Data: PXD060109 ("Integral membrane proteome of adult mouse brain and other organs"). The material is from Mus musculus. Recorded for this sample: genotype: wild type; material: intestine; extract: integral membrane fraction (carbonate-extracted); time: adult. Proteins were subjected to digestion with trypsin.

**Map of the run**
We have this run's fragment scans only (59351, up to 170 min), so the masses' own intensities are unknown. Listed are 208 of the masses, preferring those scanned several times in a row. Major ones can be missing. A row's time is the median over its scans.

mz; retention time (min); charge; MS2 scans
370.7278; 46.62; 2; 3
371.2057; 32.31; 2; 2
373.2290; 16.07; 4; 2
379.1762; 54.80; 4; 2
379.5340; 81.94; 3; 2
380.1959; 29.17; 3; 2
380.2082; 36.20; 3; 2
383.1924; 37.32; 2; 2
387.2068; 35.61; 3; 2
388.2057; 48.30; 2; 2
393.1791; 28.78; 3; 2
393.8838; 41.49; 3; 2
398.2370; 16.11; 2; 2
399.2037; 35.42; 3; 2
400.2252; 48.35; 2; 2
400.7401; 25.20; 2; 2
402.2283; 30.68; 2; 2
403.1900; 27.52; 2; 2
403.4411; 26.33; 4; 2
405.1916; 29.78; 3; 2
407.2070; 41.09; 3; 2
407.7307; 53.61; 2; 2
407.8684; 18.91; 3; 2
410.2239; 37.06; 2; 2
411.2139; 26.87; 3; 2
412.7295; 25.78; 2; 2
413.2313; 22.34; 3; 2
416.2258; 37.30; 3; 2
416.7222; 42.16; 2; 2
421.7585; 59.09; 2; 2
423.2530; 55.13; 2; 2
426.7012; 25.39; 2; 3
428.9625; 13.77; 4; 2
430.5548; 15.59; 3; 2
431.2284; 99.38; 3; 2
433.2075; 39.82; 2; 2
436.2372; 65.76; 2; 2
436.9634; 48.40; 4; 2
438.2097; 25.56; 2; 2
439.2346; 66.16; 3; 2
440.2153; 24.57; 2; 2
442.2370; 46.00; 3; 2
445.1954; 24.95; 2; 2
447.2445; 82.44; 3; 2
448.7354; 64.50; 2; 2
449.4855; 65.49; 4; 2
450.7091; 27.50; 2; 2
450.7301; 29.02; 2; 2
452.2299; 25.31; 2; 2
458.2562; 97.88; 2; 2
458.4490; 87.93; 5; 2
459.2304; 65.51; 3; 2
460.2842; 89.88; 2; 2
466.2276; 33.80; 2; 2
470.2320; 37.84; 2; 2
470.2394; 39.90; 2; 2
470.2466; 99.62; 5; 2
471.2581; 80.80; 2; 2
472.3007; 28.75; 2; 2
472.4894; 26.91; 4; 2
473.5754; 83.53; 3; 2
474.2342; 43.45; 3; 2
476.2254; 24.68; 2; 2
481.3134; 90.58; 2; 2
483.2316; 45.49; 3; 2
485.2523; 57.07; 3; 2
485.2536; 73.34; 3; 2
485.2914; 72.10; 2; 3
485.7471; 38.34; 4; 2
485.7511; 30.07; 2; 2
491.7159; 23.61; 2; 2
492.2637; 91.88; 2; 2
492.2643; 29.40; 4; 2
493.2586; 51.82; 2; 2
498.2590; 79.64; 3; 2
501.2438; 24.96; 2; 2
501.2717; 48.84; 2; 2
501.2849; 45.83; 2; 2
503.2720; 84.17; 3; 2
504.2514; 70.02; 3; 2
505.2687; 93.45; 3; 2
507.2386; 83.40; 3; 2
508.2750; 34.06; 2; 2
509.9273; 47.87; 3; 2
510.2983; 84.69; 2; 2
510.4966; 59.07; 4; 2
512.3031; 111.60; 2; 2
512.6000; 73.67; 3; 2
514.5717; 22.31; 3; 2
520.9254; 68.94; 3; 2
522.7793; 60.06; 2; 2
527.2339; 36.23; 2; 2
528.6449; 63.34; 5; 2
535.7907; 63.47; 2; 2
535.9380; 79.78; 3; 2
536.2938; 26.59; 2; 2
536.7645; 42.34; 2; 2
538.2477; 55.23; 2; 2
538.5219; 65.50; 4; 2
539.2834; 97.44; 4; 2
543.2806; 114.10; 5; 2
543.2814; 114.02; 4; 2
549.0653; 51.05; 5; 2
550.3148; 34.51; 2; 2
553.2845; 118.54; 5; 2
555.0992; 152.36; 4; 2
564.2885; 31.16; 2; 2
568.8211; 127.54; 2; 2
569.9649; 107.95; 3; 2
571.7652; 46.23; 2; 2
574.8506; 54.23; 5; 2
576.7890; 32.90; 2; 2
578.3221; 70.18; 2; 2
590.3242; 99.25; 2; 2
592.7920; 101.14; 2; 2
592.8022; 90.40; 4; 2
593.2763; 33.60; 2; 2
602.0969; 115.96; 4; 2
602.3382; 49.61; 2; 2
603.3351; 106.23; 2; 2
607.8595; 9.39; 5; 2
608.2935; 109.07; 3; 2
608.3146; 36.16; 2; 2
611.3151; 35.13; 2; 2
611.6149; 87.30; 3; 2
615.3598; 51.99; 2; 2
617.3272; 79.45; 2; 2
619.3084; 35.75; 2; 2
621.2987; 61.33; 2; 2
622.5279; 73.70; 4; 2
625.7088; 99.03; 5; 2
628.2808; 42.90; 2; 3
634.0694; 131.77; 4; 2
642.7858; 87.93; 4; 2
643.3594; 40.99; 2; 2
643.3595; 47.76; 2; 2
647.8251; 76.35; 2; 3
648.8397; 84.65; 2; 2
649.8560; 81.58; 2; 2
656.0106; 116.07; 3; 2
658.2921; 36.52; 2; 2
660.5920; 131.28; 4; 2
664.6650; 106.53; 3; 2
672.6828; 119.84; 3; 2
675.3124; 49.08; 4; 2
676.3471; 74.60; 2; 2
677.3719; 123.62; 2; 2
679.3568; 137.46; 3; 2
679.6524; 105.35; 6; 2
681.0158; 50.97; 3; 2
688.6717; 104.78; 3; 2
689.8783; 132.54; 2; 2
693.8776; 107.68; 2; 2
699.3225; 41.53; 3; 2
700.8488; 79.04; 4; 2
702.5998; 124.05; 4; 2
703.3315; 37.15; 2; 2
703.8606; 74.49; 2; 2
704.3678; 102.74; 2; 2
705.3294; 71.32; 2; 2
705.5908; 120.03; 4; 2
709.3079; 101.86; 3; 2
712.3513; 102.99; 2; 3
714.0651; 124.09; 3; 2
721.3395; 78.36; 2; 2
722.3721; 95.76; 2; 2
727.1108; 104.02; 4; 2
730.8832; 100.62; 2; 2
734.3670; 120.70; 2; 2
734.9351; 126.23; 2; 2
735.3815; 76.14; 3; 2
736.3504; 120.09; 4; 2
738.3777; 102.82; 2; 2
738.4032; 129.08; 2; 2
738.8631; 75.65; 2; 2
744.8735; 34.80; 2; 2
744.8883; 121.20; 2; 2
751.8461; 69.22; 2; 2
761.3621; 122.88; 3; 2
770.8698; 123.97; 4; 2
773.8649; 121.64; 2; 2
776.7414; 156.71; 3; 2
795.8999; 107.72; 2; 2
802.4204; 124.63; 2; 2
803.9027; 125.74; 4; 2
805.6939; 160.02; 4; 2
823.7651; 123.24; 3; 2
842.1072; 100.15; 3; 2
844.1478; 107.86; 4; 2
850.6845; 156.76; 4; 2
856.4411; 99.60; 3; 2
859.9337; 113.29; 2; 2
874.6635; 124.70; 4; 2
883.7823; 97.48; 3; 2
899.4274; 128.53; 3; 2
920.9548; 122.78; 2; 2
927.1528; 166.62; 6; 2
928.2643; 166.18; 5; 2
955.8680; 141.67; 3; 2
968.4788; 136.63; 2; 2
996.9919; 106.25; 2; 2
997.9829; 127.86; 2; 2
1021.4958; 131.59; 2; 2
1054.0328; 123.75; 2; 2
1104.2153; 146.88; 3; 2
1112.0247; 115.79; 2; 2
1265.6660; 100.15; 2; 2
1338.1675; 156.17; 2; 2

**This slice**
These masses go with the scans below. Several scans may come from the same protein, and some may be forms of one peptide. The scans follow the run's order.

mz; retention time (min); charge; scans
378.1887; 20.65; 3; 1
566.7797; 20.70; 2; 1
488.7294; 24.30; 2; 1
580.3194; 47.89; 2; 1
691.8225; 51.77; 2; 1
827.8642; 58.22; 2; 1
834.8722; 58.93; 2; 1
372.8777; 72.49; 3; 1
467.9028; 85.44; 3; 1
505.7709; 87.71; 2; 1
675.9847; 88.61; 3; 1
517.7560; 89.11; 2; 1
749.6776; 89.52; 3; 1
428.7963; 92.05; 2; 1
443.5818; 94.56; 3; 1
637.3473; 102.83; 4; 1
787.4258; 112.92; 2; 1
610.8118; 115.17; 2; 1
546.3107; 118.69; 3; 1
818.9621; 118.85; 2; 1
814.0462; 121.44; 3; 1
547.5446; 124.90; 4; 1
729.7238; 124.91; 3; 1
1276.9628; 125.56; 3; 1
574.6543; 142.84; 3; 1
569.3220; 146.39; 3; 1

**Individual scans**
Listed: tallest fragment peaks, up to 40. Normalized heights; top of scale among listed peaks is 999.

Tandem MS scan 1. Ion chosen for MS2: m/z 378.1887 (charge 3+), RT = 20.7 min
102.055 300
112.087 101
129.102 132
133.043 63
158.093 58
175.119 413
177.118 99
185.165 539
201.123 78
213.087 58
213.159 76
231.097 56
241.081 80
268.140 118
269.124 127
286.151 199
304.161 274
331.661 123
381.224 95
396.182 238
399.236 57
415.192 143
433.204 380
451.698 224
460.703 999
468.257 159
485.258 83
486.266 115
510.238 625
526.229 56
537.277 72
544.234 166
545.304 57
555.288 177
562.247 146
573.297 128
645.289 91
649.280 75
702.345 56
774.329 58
Top hit: LVEEC(cam)NGRR (99%)
Peak identities: 460.70 -> y7²⁺; 510.24 -> y8²⁺; 185.17 -> a2; 175.12 -> y1; 102.06 -> immonium E; 396.18 -> y6²⁺; 451.70 -> y7-H2O²⁺; 331.66 -> y5²⁺; 112.09 -> immonium R-NH3; 645.29 -> y5-NH3; 485.26 -> y4-NH3; 213.16 -> b2; 133.04 -> immonium C(cam); 158.09 -> y1-NH3; 774.33 -> y6-NH3
Probable second peptide in the scan: ERISSEEER, charge 3, m/z 378.85; its peaks: 286.15 -> b2; 304.16 -> y2; 399.24 -> b3; 433.20 -> y3; 486.27 -> b4; 562.25 -> y4; 573.30 -> b5; 649.28 -> y5; 702.35 -> b6

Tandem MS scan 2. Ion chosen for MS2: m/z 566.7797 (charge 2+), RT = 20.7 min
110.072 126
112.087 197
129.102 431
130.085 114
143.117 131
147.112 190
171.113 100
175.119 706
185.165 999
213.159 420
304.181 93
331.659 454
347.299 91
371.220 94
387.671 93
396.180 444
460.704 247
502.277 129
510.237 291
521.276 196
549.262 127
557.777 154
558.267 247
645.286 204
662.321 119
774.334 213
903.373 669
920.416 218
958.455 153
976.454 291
The same neutral mass as scan 1, in a different charge state and at about the same time. Recurring here: scan 1's b2, y1, y5²⁺, y6²⁺, y7²⁺ and y8²⁺.
Top hit: LVEEC(cam)NGRR (99%)
Peak identities: 185.17 -> a2; 175.12 -> y1; 903.37 -> y7-NH3; 331.66 -> y5²⁺; 396.18 -> y6²⁺; 213.16 -> b2; 510.24 -> y8²⁺; 558.27 -> p-NH3²⁺; 460.70 -> y7²⁺; 920.42 -> y7; 774.33 -> y6-NH3; 645.29 -> y5-NH3; 112.09 -> immonium R-NH3; 557.78 -> p-H2O²⁺; 958.46 -> b8; 502.28 -> y4; 662.32 -> y5; 371.22 -> y3-NH3; 387.67 -> y6-NH3²⁺

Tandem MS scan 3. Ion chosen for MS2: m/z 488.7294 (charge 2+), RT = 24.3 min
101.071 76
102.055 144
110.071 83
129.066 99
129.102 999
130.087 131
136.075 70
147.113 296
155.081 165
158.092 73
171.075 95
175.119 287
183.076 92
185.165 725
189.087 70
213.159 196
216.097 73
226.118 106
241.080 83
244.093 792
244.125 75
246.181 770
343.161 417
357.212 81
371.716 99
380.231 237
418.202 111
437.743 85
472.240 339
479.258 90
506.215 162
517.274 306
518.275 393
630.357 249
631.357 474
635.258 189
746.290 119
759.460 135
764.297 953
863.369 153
Compared with scan 2, this peptide measures about 156.10 Da lighter. Shared peaks include that scan's b2 and y1. Moved by the same mass: that scan's y5 to 506.22 (y4 here), y7 to 764.30 (y6 here).
Top hit: LVEEC(cam)NGR (99%)
Peak identities: 764.30 -> y6; 185.17 -> a2; 175.12 -> y1; 213.16 -> b2; 635.26 -> y5; 506.22 -> y4; 863.37 -> y7; 102.06 -> immonium E; 746.29 -> y6-H2O; 158.09 -> y1-NH3

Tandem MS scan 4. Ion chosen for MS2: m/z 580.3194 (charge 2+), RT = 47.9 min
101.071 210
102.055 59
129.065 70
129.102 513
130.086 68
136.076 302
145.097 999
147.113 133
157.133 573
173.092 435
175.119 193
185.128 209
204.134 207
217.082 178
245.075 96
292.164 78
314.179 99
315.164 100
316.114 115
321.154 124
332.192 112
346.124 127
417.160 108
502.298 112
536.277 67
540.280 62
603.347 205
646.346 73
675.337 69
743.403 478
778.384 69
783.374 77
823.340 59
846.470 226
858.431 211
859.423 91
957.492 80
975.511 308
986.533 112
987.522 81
Top hit: AIEGSVTAQGVK (90%)
Peak identities: 157.13 -> a2; 129.10 -> y1-H2O; 975.51 -> y10; 846.47 -> y9; 101.07 -> immonium Q; 185.13 -> b2; 603.35 -> y6; 147.11 -> y1; 502.30 -> y5; 957.49 -> y10-H2O; 130.09 -> y1-NH3; 102.06 -> immonium E
Probable second peptide in the scan: TATDEAYKDPSNLQGK, charge 3, m/z 579.95; its peaks: 173.09 -> b2; 204.13 -> y2; 332.19 -> y3; 743.40 -> y7; 858.43 -> y8; 986.53 -> y9

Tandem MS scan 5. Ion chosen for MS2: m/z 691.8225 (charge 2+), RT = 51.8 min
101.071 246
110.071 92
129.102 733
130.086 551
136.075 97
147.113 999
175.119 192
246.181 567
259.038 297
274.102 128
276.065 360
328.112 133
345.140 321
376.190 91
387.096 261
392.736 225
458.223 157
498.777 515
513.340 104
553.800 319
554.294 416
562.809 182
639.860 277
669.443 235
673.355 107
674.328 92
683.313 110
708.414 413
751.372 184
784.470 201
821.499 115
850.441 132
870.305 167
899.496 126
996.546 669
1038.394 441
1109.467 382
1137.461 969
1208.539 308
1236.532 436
Top hit: C(cam)DQ(-nh3)PDDRPAVVK (75%)
Peak identities: 147.11 -> y1; 1137.46 -> b10; 129.10 -> y1-H2O; 996.55 -> y9; 246.18 -> y2; 130.09 -> y1-NH3; 498.78 -> y9²⁺; 1038.39 -> b9; 1236.53 -> b11; 554.29 -> y10²⁺; 1109.47 -> a10; 276.07 -> b2; 1208.54 -> a11; 387.10 -> b3; 669.44 -> y6; 392.74 -> y7²⁺; 784.47 -> y7; 870.31 -> b7; 328.11 -> internal PDD; 899.50 -> y8; 683.31 -> p-NH3²⁺; 513.34 -> y5

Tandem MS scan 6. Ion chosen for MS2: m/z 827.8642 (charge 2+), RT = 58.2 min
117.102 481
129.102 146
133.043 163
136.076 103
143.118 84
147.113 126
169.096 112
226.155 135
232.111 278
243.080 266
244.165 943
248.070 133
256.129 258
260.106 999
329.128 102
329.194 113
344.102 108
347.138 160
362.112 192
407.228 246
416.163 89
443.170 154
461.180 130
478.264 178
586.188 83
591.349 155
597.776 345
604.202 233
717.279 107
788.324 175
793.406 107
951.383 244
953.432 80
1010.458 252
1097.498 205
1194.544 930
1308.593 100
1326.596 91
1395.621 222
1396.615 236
Top hit: VC(cam)SNPSGC(cam)SDIAYPK (99%)
Peak identities: 260.11 -> b2; 244.17 -> y2; 1194.54 -> y11; 597.78 -> y11²⁺; 232.11 -> a2; 1010.46 -> y9; 407.23 -> y3; 1396.62 -> y13+i; 604.20 -> internal PSGC(cam)SD; 1395.62 -> y13; 1097.50 -> y10; 362.11 -> internal C(cam)SN; 478.26 -> y4; 133.04 -> immonium C(cam); 347.14 -> b3; 591.35 -> y5; 443.17 -> b4-H2O; 129.10 -> y1-H2O; 226.16 -> y2-H2O; 248.07 -> internal C(cam)S; 461.18 -> b4; 147.11 -> y1; 344.10 -> internal C(cam)SN-H2O; 793.41 -> y7; 136.08 -> immonium Y; 329.13 -> b3-H2O; 1308.59 -> y12; 953.43 -> y8

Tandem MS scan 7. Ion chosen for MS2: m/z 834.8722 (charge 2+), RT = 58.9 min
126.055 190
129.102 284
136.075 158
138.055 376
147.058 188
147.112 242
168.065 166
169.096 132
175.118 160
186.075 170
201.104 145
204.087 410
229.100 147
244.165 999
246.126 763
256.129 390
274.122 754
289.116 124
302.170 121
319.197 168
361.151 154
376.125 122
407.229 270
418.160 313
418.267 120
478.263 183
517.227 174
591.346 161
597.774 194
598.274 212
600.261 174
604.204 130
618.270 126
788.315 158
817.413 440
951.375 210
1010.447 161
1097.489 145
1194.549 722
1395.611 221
Against scan 6, the neutral mass is about 14.02 Da heavier. Shared peaks include that scan's y3, y4, y5, y9, y10, y11, y11²⁺ and y13. Moved by the same mass: that scan's b2 to 274.12, b3 to 361.15.
Top hit: VC(pam)SNPSGC(cam)SDIAYPK (75%)
Peak identities: 244.17 -> y2; 246.13 -> a2; 274.12 -> b2; 1194.55 -> y11; 129.10 -> y1-H2O; 407.23 -> y3; 147.11 -> y1; 1395.61 -> y13; 598.27 -> y11²⁺+i; 597.77 -> y11²⁺; 478.26 -> y4; 1010.45 -> y9; 591.35 -> y5; 136.08 -> immonium Y; 361.15 -> b3; 1097.49 -> y10; 604.20 -> internal PSGC(cam)SD; 376.13 -> internal C(pam)SN

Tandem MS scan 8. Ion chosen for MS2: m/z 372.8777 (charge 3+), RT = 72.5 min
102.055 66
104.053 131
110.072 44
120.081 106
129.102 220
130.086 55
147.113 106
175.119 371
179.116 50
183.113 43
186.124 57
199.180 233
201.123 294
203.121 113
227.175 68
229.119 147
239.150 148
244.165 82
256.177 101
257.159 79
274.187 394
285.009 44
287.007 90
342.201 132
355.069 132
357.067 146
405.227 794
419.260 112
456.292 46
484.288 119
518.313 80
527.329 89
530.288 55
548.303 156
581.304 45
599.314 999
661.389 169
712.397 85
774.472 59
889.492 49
Top hit: VRVEDIMVR (99%)
Peak identities: 599.31 -> b5; 405.23 -> y3; 274.19 -> y2; 175.12 -> y1; 201.12 -> internal VE-CO; 239.15 -> b2-NH3; 229.12 -> internal VE; 104.05 -> immonium M; 484.29 -> b4; 120.08 -> b2-NH3²⁺; 256.18 -> b2; 712.40 -> b6; 518.31 -> y4; 257.16 -> y2-NH3; 102.06 -> immonium E; 456.29 -> a4; 581.30 -> b5-H2O
Probable second peptide in the scan: ILDLIESGKK, charge 3, m/z 372.56; its peaks: 147.11 -> y1; 227.18 -> b2; 342.20 -> b3; 419.26 -> y4; 548.30 -> y5; 661.39 -> y6; 774.47 -> y7

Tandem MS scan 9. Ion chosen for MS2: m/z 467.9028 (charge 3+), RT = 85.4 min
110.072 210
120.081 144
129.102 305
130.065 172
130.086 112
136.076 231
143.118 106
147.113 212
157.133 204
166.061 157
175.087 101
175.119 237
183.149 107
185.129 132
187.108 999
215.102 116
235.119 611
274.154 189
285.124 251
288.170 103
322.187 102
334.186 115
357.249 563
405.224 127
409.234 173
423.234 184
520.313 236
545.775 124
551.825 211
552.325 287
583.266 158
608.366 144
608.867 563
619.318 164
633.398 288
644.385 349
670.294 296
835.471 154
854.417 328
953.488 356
Top hit: DVPHVALSC(cam)TFR (99%)
Peak identities: 187.11 -> a2; 953.49 -> y8; 854.42 -> y7; 670.29 -> y5; 175.12 -> y1; 110.07 -> immonium H; 423.23 -> y3; 619.32 -> b6; 583.27 -> y4; 120.08 -> immonium F; 405.22 -> y3-H2O; 545.78 -> y9²⁺; 215.10 -> b2; 334.19 -> internal VPH; 322.19 -> y2

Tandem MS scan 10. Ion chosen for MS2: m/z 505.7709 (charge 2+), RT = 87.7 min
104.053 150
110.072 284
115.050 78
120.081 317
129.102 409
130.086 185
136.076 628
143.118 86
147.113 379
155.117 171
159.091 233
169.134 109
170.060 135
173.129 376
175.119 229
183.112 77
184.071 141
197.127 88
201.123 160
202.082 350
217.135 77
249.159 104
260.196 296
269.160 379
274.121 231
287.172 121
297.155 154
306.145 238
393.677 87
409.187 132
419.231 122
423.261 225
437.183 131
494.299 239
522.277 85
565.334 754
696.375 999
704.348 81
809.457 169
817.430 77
Top hit: GGSLMAAYLK (99%)
Peak identities: 696.38 -> y6; 565.33 -> y5; 136.08 -> immonium Y; 129.10 -> y1-H2O; 147.11 -> y1; 173.13 -> internal SL-CO; 202.08 -> b3; 260.20 -> y2; 494.30 -> y4; 306.15 -> internal AAY; 274.12 -> internal MAA; 423.26 -> y3; 130.09 -> y1-NH3; 809.46 -> y7; 201.12 -> internal SL; 297.16 -> b4-H2O; 104.05 -> immonium M; 184.07 -> b3-H2O; 437.18 -> internal MAAY; 419.23 -> internal AAYL; 115.05 -> b2; 183.11 -> internal SL-H2O

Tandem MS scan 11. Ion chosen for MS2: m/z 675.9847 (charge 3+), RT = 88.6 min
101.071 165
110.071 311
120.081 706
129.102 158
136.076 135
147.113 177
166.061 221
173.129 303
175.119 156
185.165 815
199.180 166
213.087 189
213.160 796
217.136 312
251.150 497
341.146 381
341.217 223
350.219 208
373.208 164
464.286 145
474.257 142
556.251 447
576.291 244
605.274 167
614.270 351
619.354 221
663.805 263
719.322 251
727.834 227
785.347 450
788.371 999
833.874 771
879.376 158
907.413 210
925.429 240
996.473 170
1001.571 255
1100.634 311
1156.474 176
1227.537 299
Top hit: VLFPDQVAC(cam)AHPDIC(cam)QR (90%)
Peak identities: 788.37 -> y6; 185.17 -> a2; 213.16 -> b2; 833.87 -> y14²⁺; 120.08 -> immonium F; 785.35 -> y13²⁺; 556.25 -> y14³⁺; 341.15 -> internal PDQ; 614.27 -> y10²⁺; 110.07 -> immonium H; 1227.54 -> y10; 663.81 -> y11²⁺; 719.32 -> y12-NH3²⁺; 576.29 -> y4; 925.43 -> y7; 727.83 -> y12²⁺; 907.41 -> y15²⁺; 213.09 -> internal PD; 996.47 -> y8; 605.27 -> y15³⁺; 101.07 -> immonium Q; 175.12 -> y1

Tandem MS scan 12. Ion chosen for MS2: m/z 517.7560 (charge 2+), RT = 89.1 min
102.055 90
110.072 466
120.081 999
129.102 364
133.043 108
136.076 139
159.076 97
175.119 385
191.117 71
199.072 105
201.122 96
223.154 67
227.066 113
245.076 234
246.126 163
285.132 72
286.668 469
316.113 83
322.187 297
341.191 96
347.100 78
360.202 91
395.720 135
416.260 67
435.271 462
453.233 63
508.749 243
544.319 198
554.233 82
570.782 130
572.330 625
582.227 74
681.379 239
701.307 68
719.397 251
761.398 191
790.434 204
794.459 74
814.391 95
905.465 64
Top hit: EDAFHIFR (99%)
Peak identities: 120.08 -> immonium F; 572.33 -> y4; 286.67 -> y4²⁺; 110.07 -> immonium H; 435.27 -> y3; 175.12 -> y1; 322.19 -> y2; 719.40 -> y5; 508.75 -> p-H2O²⁺; 245.08 -> b2; 790.43 -> y6; 395.72 -> y6²⁺; 227.07 -> b2-H2O; 360.20 -> y5²⁺; 102.06 -> a1; 316.11 -> b3; 582.23 -> b5-H2O; 285.13 -> internal FH; 905.47 -> y7; 453.23 -> y7²⁺

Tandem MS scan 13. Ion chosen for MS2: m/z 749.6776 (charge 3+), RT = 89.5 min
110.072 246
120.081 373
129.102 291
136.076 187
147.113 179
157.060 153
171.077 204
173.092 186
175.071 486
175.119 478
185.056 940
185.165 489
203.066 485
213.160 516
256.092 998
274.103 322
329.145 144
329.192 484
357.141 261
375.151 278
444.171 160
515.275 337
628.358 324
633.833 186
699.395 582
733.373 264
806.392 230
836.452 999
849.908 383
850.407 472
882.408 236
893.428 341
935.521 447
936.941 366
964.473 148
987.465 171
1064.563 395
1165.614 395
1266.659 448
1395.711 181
Top hit: DSATSSSDTETTEVHALWGPR (99%)
Peak identities: 836.45 -> y7; 256.09 -> b3-H2O; 185.06 -> b2-H2O; 699.40 -> y6; 175.07 -> a2; 203.07 -> b2; 329.19 -> y3; 175.12 -> y1; 850.41 -> y15²⁺+i; 1266.66 -> y11; 935.52 -> y8; 1064.56 -> y9; 1165.61 -> y10; 849.91 -> y15²⁺; 936.94 -> y17²⁺; 893.43 -> y16²⁺; 515.28 -> y4; 628.36 -> y5; 274.10 -> b3; 375.15 -> b4; 357.14 -> b4-H2O; 110.07 -> immonium H; 806.39 -> y14²⁺; 633.83 -> y11²⁺; 173.09 -> internal AT; 1395.71 -> y12; 987.47 -> y18²⁺; 444.17 -> b5-H2O

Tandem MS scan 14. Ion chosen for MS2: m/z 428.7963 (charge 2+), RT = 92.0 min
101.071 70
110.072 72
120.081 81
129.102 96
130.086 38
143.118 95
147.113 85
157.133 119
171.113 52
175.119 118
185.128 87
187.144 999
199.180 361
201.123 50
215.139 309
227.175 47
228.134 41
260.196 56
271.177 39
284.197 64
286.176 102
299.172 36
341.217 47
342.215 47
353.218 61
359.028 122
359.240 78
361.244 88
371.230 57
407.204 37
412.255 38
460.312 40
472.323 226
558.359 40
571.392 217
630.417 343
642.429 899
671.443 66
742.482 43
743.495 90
Top hit: LIGIVTLK (99%)
Peak identities: 199.18 -> a2; 630.42 -> y6; 129.10 -> y1-H2O; 743.50 -> y7; 361.24 -> y3; 147.11 -> y1; 284.20 -> b3; 371.23 -> internal GIVT; 260.20 -> y2; 227.18 -> b2; 460.31 -> y4; 130.09 -> y1-NH3
Probable second peptide in the scan: TLAVLALR, charge 2, m/z 428.78; its peaks: 175.12 -> y1; 215.14 -> b2; 286.18 -> b3; 359.24 -> y3; 472.32 -> y4; 571.39 -> y5; 642.43 -> y6

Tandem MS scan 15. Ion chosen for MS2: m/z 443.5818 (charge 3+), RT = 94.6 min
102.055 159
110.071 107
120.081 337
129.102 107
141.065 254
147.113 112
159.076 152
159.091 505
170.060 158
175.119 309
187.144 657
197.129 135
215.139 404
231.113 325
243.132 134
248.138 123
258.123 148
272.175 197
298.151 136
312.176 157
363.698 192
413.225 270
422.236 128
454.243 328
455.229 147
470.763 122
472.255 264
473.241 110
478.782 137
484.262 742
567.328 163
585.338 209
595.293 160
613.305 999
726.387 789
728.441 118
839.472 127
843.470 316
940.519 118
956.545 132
Top hit: QFITILEATHR (99%)
Peak identities: 613.31 -> y5; 726.39 -> y6; 484.26 -> y4; 187.14 -> internal IT-CO; 215.14 -> internal IT; 120.08 -> immonium F; 175.12 -> y1; 413.23 -> y3; 472.26 -> b4-H2O; 585.34 -> b5-H2O; 363.70 -> y6²⁺; 595.29 -> y5-H2O; 102.06 -> immonium E; 312.18 -> y2; 258.12 -> b2-H2O; 298.15 -> y5-H2O²⁺; 197.13 -> internal IT-H2O; 243.13 -> internal LE; 839.47 -> y7; 248.14 -> a2; 470.76 -> y8²⁺; 940.52 -> y8; 473.24 -> b4-NH3; 110.07 -> immonium H

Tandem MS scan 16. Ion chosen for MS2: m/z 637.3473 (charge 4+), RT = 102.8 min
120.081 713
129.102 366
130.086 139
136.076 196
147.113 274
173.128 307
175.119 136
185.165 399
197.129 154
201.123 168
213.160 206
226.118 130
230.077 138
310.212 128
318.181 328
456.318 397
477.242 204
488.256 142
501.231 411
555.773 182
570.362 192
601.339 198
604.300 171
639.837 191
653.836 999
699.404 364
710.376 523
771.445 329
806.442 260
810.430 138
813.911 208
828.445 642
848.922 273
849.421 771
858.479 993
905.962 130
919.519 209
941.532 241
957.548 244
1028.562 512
Top hit: NKEEPPSKAEPVIVSLEENPLVK (99%)
Peak identities: 653.84 -> b12²⁺; 828.45 -> y7; 710.38 -> b13²⁺; 1028.56 -> y9; 501.23 -> b4; 185.17 -> internal VI-CO; 456.32 -> y4; 129.10 -> y1-H2O; 699.40 -> y6; 173.13 -> internal SL-CO; 147.11 -> y1; 941.53 -> y8; 213.16 -> internal VI; 570.36 -> y5; 555.77 -> b10²⁺; 604.30 -> b11²⁺; 201.12 -> internal SL; 197.13 -> internal PV; 130.09 -> y1-NH3; 810.43 -> y7-H2O; 226.12 -> b2-NH3; 310.21 -> internal PVI
Probable second peptide in the scan: LGFVSGLIQQGR, charge 2, m/z 637.86; its peaks: 175.12 -> y1; 318.18 -> b3; 488.26 -> y4; 601.34 -> y5; 771.45 -> y7; 858.48 -> y8; 957.55 -> y9

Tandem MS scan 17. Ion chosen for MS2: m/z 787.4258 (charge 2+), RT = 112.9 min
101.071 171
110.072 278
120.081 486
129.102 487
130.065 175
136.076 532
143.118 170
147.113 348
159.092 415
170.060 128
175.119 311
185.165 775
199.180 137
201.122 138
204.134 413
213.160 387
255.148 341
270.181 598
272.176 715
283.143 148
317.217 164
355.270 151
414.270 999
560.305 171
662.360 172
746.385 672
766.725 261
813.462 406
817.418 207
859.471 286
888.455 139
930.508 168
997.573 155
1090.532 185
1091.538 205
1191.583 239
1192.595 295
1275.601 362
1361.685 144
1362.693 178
Top hit: VIGLTC(cam)ALGSGMPLGK (99%)
Peak identities: 414.27 -> y4; 185.17 -> a2; 746.39 -> y8; 270.18 -> b3; 129.10 -> y1-H2O; 204.13 -> y2; 213.16 -> b2; 147.11 -> y1; 1192.60 -> y12+i; 859.47 -> y9; 1191.58 -> y12; 1091.54 -> y11+i; 1090.53 -> y11; 1362.69 -> y14+i; 930.51 -> y10; 317.22 -> y3; 1361.69 -> y14

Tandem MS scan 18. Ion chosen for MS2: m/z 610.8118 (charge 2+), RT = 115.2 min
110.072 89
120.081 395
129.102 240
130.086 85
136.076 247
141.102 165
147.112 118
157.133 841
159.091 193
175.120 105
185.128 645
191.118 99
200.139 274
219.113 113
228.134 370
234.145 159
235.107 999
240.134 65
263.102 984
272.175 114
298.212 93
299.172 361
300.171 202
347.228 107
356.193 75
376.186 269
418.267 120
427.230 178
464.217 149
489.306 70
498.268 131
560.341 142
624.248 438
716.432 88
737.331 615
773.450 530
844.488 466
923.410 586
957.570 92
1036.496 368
Top hit: AILWLC(cam)GMEK (99%)
Peak identities: 157.13 -> a2; 185.13 -> b2; 737.33 -> y6; 923.41 -> y7; 624.25 -> y5; 1036.50 -> y8; 129.10 -> y1-H2O; 159.09 -> immonium W; 464.22 -> y4; 147.11 -> y1; 298.21 -> b3; 130.09 -> y1-NH3
Probable second peptide in the scan: DFLAGGVAAAISK, charge 2, m/z 610.34; its peaks: 234.15 -> y2; 263.10 -> b2; 347.23 -> y3; 376.19 -> b3; 418.27 -> y4; 489.31 -> y5; 560.34 -> y6; 716.43 -> y8; 773.45 -> y9; 844.49 -> y10; 957.57 -> y11

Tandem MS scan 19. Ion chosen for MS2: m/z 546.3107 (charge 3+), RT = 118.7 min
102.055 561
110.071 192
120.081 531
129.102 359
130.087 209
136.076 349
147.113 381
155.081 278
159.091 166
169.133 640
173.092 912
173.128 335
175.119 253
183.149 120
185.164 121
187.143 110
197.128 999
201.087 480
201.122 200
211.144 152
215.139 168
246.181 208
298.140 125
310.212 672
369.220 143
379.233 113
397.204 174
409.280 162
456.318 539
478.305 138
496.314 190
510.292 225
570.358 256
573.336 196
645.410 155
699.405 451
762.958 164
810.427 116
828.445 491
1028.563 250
Against scan 16, this peptide measures about 909.45 Da lighter. Shared peaks include scan 16's y1, y4, y5, y6, y7 and y9.
Top hit: AEPVIVSLEENPLVK (99%)
Peak identities: 173.09 -> a2; 310.21 -> internal PVI; 102.06 -> immonium E; 456.32 -> y4; 828.45 -> y7; 201.09 -> b2; 699.41 -> y6; 147.11 -> y1; 129.10 -> y1-H2O; 570.36 -> y5; 1028.56 -> y9; 510.29 -> b5; 130.09 -> y1-NH3; 246.18 -> y2; 496.31 -> internal PVIVS; 397.20 -> b4; 409.28 -> internal PVIV; 298.14 -> b3

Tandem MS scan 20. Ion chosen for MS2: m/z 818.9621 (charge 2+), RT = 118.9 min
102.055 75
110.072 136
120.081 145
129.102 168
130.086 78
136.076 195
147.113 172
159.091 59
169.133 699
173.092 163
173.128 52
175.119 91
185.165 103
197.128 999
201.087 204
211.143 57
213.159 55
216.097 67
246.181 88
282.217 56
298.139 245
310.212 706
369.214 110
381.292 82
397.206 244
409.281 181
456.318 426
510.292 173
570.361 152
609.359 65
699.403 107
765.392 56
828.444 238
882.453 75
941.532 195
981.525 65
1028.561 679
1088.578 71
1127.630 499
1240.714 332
Same neutral mass as scan 19, in a different charge state and at about the same time. The peaks in common include scan 19's b5, y1, y2, y4, y5, y6, y7 and y9.
Top hit: AEPVIVSLEENPLVK (99%)
Peak identities: 197.13 -> internal PV; 310.21 -> internal PVI; 169.13 -> internal PV-CO; 1028.56 -> y9; 1127.63 -> y10; 456.32 -> y4; 1240.71 -> y11; 298.14 -> b3; 397.21 -> b4; 828.44 -> y7; 201.09 -> b2; 941.53 -> y8; 409.28 -> internal PVIV; 510.29 -> b5; 147.11 -> y1; 129.10 -> y1-H2O; 173.09 -> a2; 570.36 -> y5; 369.21 -> a4; 699.40 -> y6; 185.17 -> internal VI-CO; 246.18 -> y2; 130.09 -> y1-NH3; 102.06 -> immonium E; 609.36 -> b6; 211.14 -> internal PL; 213.16 -> internal VI

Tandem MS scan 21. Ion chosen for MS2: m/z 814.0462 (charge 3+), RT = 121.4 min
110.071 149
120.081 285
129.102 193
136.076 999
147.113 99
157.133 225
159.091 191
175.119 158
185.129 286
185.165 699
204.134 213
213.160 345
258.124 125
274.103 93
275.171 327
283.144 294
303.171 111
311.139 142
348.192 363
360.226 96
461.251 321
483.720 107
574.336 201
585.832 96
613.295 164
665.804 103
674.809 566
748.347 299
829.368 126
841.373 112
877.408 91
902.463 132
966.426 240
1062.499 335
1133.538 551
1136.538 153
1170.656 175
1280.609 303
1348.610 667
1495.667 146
Top hit: LVGESMAAWFPDGIHTDSSTYR (90%)
Peak identities: 136.08 -> immonium Y; 185.17 -> a2; 1348.61 -> y12; 674.81 -> y12²⁺; 213.16 -> b2; 1062.50 -> y9-NH3; 748.35 -> y13²⁺; 120.08 -> immonium F; 966.43 -> y8; 159.09 -> immonium W; 613.30 -> y5; 175.12 -> y1; 1136.54 -> y10; 110.07 -> immonium H; 1495.67 -> y13; 829.37 -> y7; 258.12 -> internal AW; 841.37 -> y14²⁺; 483.72 -> y8²⁺; 665.80 -> y12-H2O²⁺; 274.10 -> internal GES

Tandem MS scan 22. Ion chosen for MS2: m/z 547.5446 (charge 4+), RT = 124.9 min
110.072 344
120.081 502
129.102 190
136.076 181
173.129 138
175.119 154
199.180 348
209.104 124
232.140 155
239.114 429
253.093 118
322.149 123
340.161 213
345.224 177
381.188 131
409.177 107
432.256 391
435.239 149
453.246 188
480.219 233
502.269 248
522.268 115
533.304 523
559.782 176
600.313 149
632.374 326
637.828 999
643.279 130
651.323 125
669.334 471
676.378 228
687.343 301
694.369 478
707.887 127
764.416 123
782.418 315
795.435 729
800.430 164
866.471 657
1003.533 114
Top hit: THTIFSLLGVDHAYVTSIGR (99%)
Peak identities: 637.83 -> y12²⁺; 795.44 -> y7; 866.47 -> y8; 533.30 -> y5; 120.08 -> immonium F; 694.37 -> y13²⁺; 669.33 -> b6-H2O; 239.11 -> b2; 432.26 -> y4; 110.07 -> immonium H; 632.37 -> y6; 782.42 -> b7-H2O; 687.34 -> b6; 502.27 -> y9²⁺; 340.16 -> b3; 453.25 -> b4; 136.08 -> immonium Y; 345.22 -> y3; 559.78 -> y10²⁺; 800.43 -> b7; 232.14 -> y2; 175.12 -> y1; 600.31 -> b5; 435.24 -> b4-H2O; 209.10 -> internal HA; 322.15 -> b3-H2O; 253.09 -> internal DH; 1003.53 -> y9

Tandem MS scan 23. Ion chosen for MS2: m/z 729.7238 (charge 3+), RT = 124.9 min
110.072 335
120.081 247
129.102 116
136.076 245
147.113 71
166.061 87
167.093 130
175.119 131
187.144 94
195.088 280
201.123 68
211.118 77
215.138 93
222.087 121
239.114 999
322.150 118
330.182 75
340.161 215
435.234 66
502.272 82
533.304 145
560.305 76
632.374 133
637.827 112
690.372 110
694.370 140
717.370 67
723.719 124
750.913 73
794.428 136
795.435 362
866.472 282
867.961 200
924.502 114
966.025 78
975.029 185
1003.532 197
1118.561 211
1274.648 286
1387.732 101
The same neutral mass as scan 22, at another charge and at about the same time. Shared peaks include scan 22's y5, y6, y7, y8, y9, y9²⁺, y12²⁺ and y13²⁺.
Top hit: THTIFSLLGVDHAYVTSIGR (99%)
Peak identities: 239.11 -> b2; 795.44 -> y7; 110.07 -> immonium H; 1274.65 -> y12; 866.47 -> y8; 120.08 -> immonium F; 136.08 -> immonium Y; 340.16 -> b3; 1118.56 -> y10; 867.96 -> y16²⁺; 1003.53 -> y9; 975.03 -> y18²⁺; 533.30 -> y5; 694.37 -> y13²⁺; 794.43 -> y15²⁺; 632.37 -> y6; 175.12 -> y1; 723.72 -> p-H2O³⁺; 322.15 -> b3-H2O; 924.50 -> y17²⁺; 637.83 -> y12²⁺; 1387.73 -> y13; 187.14 -> internal TI-CO; 215.14 -> internal TI; 502.27 -> y9²⁺; 966.03 -> y18-H2O²⁺; 211.12 -> a2; 750.91 -> y14²⁺; 201.12 -> internal SL; 435.23 -> b4-H2O

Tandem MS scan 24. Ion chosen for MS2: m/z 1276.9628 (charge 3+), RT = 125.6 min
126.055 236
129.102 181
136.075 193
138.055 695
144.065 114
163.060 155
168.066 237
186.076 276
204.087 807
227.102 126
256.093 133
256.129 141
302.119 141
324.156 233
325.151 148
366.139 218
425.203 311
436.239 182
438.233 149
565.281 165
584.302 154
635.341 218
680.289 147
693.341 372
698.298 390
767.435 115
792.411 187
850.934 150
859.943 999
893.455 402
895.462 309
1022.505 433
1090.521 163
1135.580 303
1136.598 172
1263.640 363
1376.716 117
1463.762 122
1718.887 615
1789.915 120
Top hit: DSAPPETPLSLTLSQNGTTEAPGTSIQLETVQESTTK (90%)
Peak identities: 859.94 -> y16²⁺; 1718.89 -> y16; 1022.51 -> y9; 893.46 -> y8; 698.30 -> b7; 693.34 -> y6; 1263.64 -> y11; 425.20 -> internal PPET; 895.46 -> y17²⁺; 1135.58 -> y10; 324.16 -> internal PPE; 635.34 -> internal PPETPL; 792.41 -> y7; 436.24 -> y4; 129.10 -> y1-H2O; 565.28 -> y5; 584.30 -> internal PGTSIQ; 850.93 -> y16-H2O²⁺; 680.29 -> b7-H2O; 256.13 -> internal SAP; 256.09 -> b3-H2O; 227.10 -> internal PE; 1463.76 -> y13; 1789.92 -> y17; 1376.72 -> y12

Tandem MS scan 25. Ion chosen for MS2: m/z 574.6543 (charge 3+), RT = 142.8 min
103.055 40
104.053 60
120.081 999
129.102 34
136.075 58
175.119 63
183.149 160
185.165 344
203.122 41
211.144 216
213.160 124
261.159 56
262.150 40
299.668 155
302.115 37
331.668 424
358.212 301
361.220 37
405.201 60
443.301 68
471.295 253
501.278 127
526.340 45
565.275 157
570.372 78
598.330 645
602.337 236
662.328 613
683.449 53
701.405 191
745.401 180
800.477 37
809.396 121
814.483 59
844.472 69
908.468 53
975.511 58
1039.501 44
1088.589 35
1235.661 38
Top hit: VLPLFLMVFPGM(ox)VSR (99%)
Peak identities: 120.08 -> immonium F; 598.33 -> y6-CH4SO; 662.33 -> y6; 331.67 -> y6²⁺; 185.17 -> a2; 358.21 -> internal PLF; 471.30 -> internal LPLF; 602.34 -> internal PLFLM; 211.14 -> internal LP; 701.41 -> internal PLFLMV; 745.40 -> y7-CH4SO; 183.15 -> internal LP-CO; 565.28 -> y5; 299.67 -> y6-CH4SO²⁺; 501.28 -> y5-CH4SO; 213.16 -> b2; 809.40 -> y7; 844.47 -> y8-CH4SO; 175.12 -> y1; 104.05 -> immonium M; 405.20 -> y7²⁺; 814.48 -> b7; 975.51 -> y9-CH4SO; 261.16 -> internal LF; 683.45 -> b6; 908.47 -> y8; 1039.50 -> y9; 262.15 -> y2; 1235.66 -> y11-CH4SO; 361.22 -> y3; 302.12 -> internal PGM(ox); 1088.59 -> y10-CH4SO

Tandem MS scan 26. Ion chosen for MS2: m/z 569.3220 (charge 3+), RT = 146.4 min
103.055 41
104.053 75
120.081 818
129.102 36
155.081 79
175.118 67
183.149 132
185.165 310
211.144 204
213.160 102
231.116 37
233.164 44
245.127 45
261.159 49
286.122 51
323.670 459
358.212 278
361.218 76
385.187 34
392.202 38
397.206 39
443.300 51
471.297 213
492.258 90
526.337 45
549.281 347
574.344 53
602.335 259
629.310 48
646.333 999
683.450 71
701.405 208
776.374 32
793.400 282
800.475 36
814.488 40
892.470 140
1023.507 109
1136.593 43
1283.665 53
Compared with scan 25, the neutral mass is about 16.00 Da lighter. The peaks in common include scan 25's b2, b6, b7, y1 and y3. Shifted by that mass, divided by the ion's charge: scan 25's y5 to 549.28, y6 to 646.33, y6²⁺ to 323.67, y7 to 793.40, y7²⁺ to 397.21.
Top hit: VLPLFLMVFPGMVSR (99%)
Peak identities: 646.33 -> y6; 120.08 -> immonium F; 323.67 -> y6²⁺; 549.28 -> y5; 185.17 -> a2; 793.40 -> y7; 358.21 -> internal PLF; 602.34 -> internal PLFLM; 471.30 -> internal LPLF; 701.41 -> internal PLFLMV; 211.14 -> internal LP; 892.47 -> y8; 183.15 -> internal LP-CO; 1023.51 -> y9; 213.16 -> b2; 492.26 -> y4; 155.08 -> internal PG; 361.22 -> y3; 104.05 -> immonium M; 683.45 -> b6; 175.12 -> y1; 1283.67 -> y11; 286.12 -> internal PGM; 261.16 -> internal LF; 629.31 -> y6-NH3; 245.13 -> y2-NH3; 233.16 -> internal LF-CO; 1136.59 -> y10; 814.49 -> b7; 397.21 -> y7²⁺; 392.20 -> internal FLM; 231.12 -> internal MV; 385.19 -> internal PGMV; 776.37 -> y7-NH3

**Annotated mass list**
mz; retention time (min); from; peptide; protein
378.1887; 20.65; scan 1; LVEEC(cam)NGRR; Abhd16a
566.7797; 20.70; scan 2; LVEEC(cam)NGRR; Abhd16a
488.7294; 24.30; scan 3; LVEEC(cam)NGR; Abhd16a
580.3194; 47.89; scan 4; AIEGSVTAQGVK; Clcn2
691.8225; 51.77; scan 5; C(cam)DQ(-nh3)PDDRPAVVK (uncertain); Slc5a11, if the peptide is right
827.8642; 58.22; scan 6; VC(cam)SNPSGC(cam)SDIAYPK; Slc5a11
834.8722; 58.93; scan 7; VC(pam)SNPSGC(cam)SDIAYPK (uncertain); Slc5a11, if the peptide is right
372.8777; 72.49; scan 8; VRVEDIMVR; Clcn2
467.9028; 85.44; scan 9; DVPHVALSC(cam)TFR; Clcn2
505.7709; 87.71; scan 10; GGSLMAAYLK; Slc5a11
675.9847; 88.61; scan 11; VLFPDQVAC(cam)AHPDIC(cam)QR; Slc5a11
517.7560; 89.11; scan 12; EDAFHIFR; Slc5a11
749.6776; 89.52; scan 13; DSATSSSDTETTEVHALWGPR; Clcn2
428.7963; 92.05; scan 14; LIGIVTLK; Clcn2
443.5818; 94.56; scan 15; QFITILEATHR; Abhd16a
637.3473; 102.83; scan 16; NKEEPPSKAEPVIVSLEENPLVK; Slc5a11
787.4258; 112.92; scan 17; VIGLTC(cam)ALGSGMPLGK; Clcn2
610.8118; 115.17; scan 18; AILWLC(cam)GMEK; Slc5a11
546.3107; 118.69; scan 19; AEPVIVSLEENPLVK; Slc5a11
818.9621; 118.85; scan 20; AEPVIVSLEENPLVK; Slc5a11
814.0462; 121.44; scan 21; LVGESMAAWFPDGIHTDSSTYR; Clcn2
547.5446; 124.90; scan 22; THTIFSLLGVDHAYVTSIGR; Clcn2
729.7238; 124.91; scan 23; THTIFSLLGVDHAYVTSIGR; Clcn2
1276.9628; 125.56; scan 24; DSAPPETPLSLTLSQNGTTEAPGTSIQLETVQESTTK; Slc5a11
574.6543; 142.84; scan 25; VLPLFLMVFPGM(ox)VSR; Slc5a11
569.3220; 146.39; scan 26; VLPLFLMVFPGMVSR; Slc5a11

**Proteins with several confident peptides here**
- Scans 1, 2, 3 and 15: 3 peptides of Phosphatidylserine lipase ABHD16A (Abhd16a, Q9Z1Q2). These scans cover residues 126-136 and 244-252 of its 558 residues.
- Scans 4, 8, 9, 13, 14, 17, 21, 22 and 23: 8 peptides of Chloride channel protein 2 (Clcn2, Q9R0A1). These scans cover residues 197-212, 480-501, 586-606, 816-843, 848-859 and 869-889 of its 908 residues.
- Scans 6, 10, 11, 12, 16, 18, 19, 20, 24, 25 and 26: 9 peptides of Sodium/myo-inositol cotransporter 2 (Slc5a11, Q8K0E3). These scans cover residues 255-262, 307-363, 567-603 and 619-651 of its 673 residues. Scans 5 and 7 may belong here too.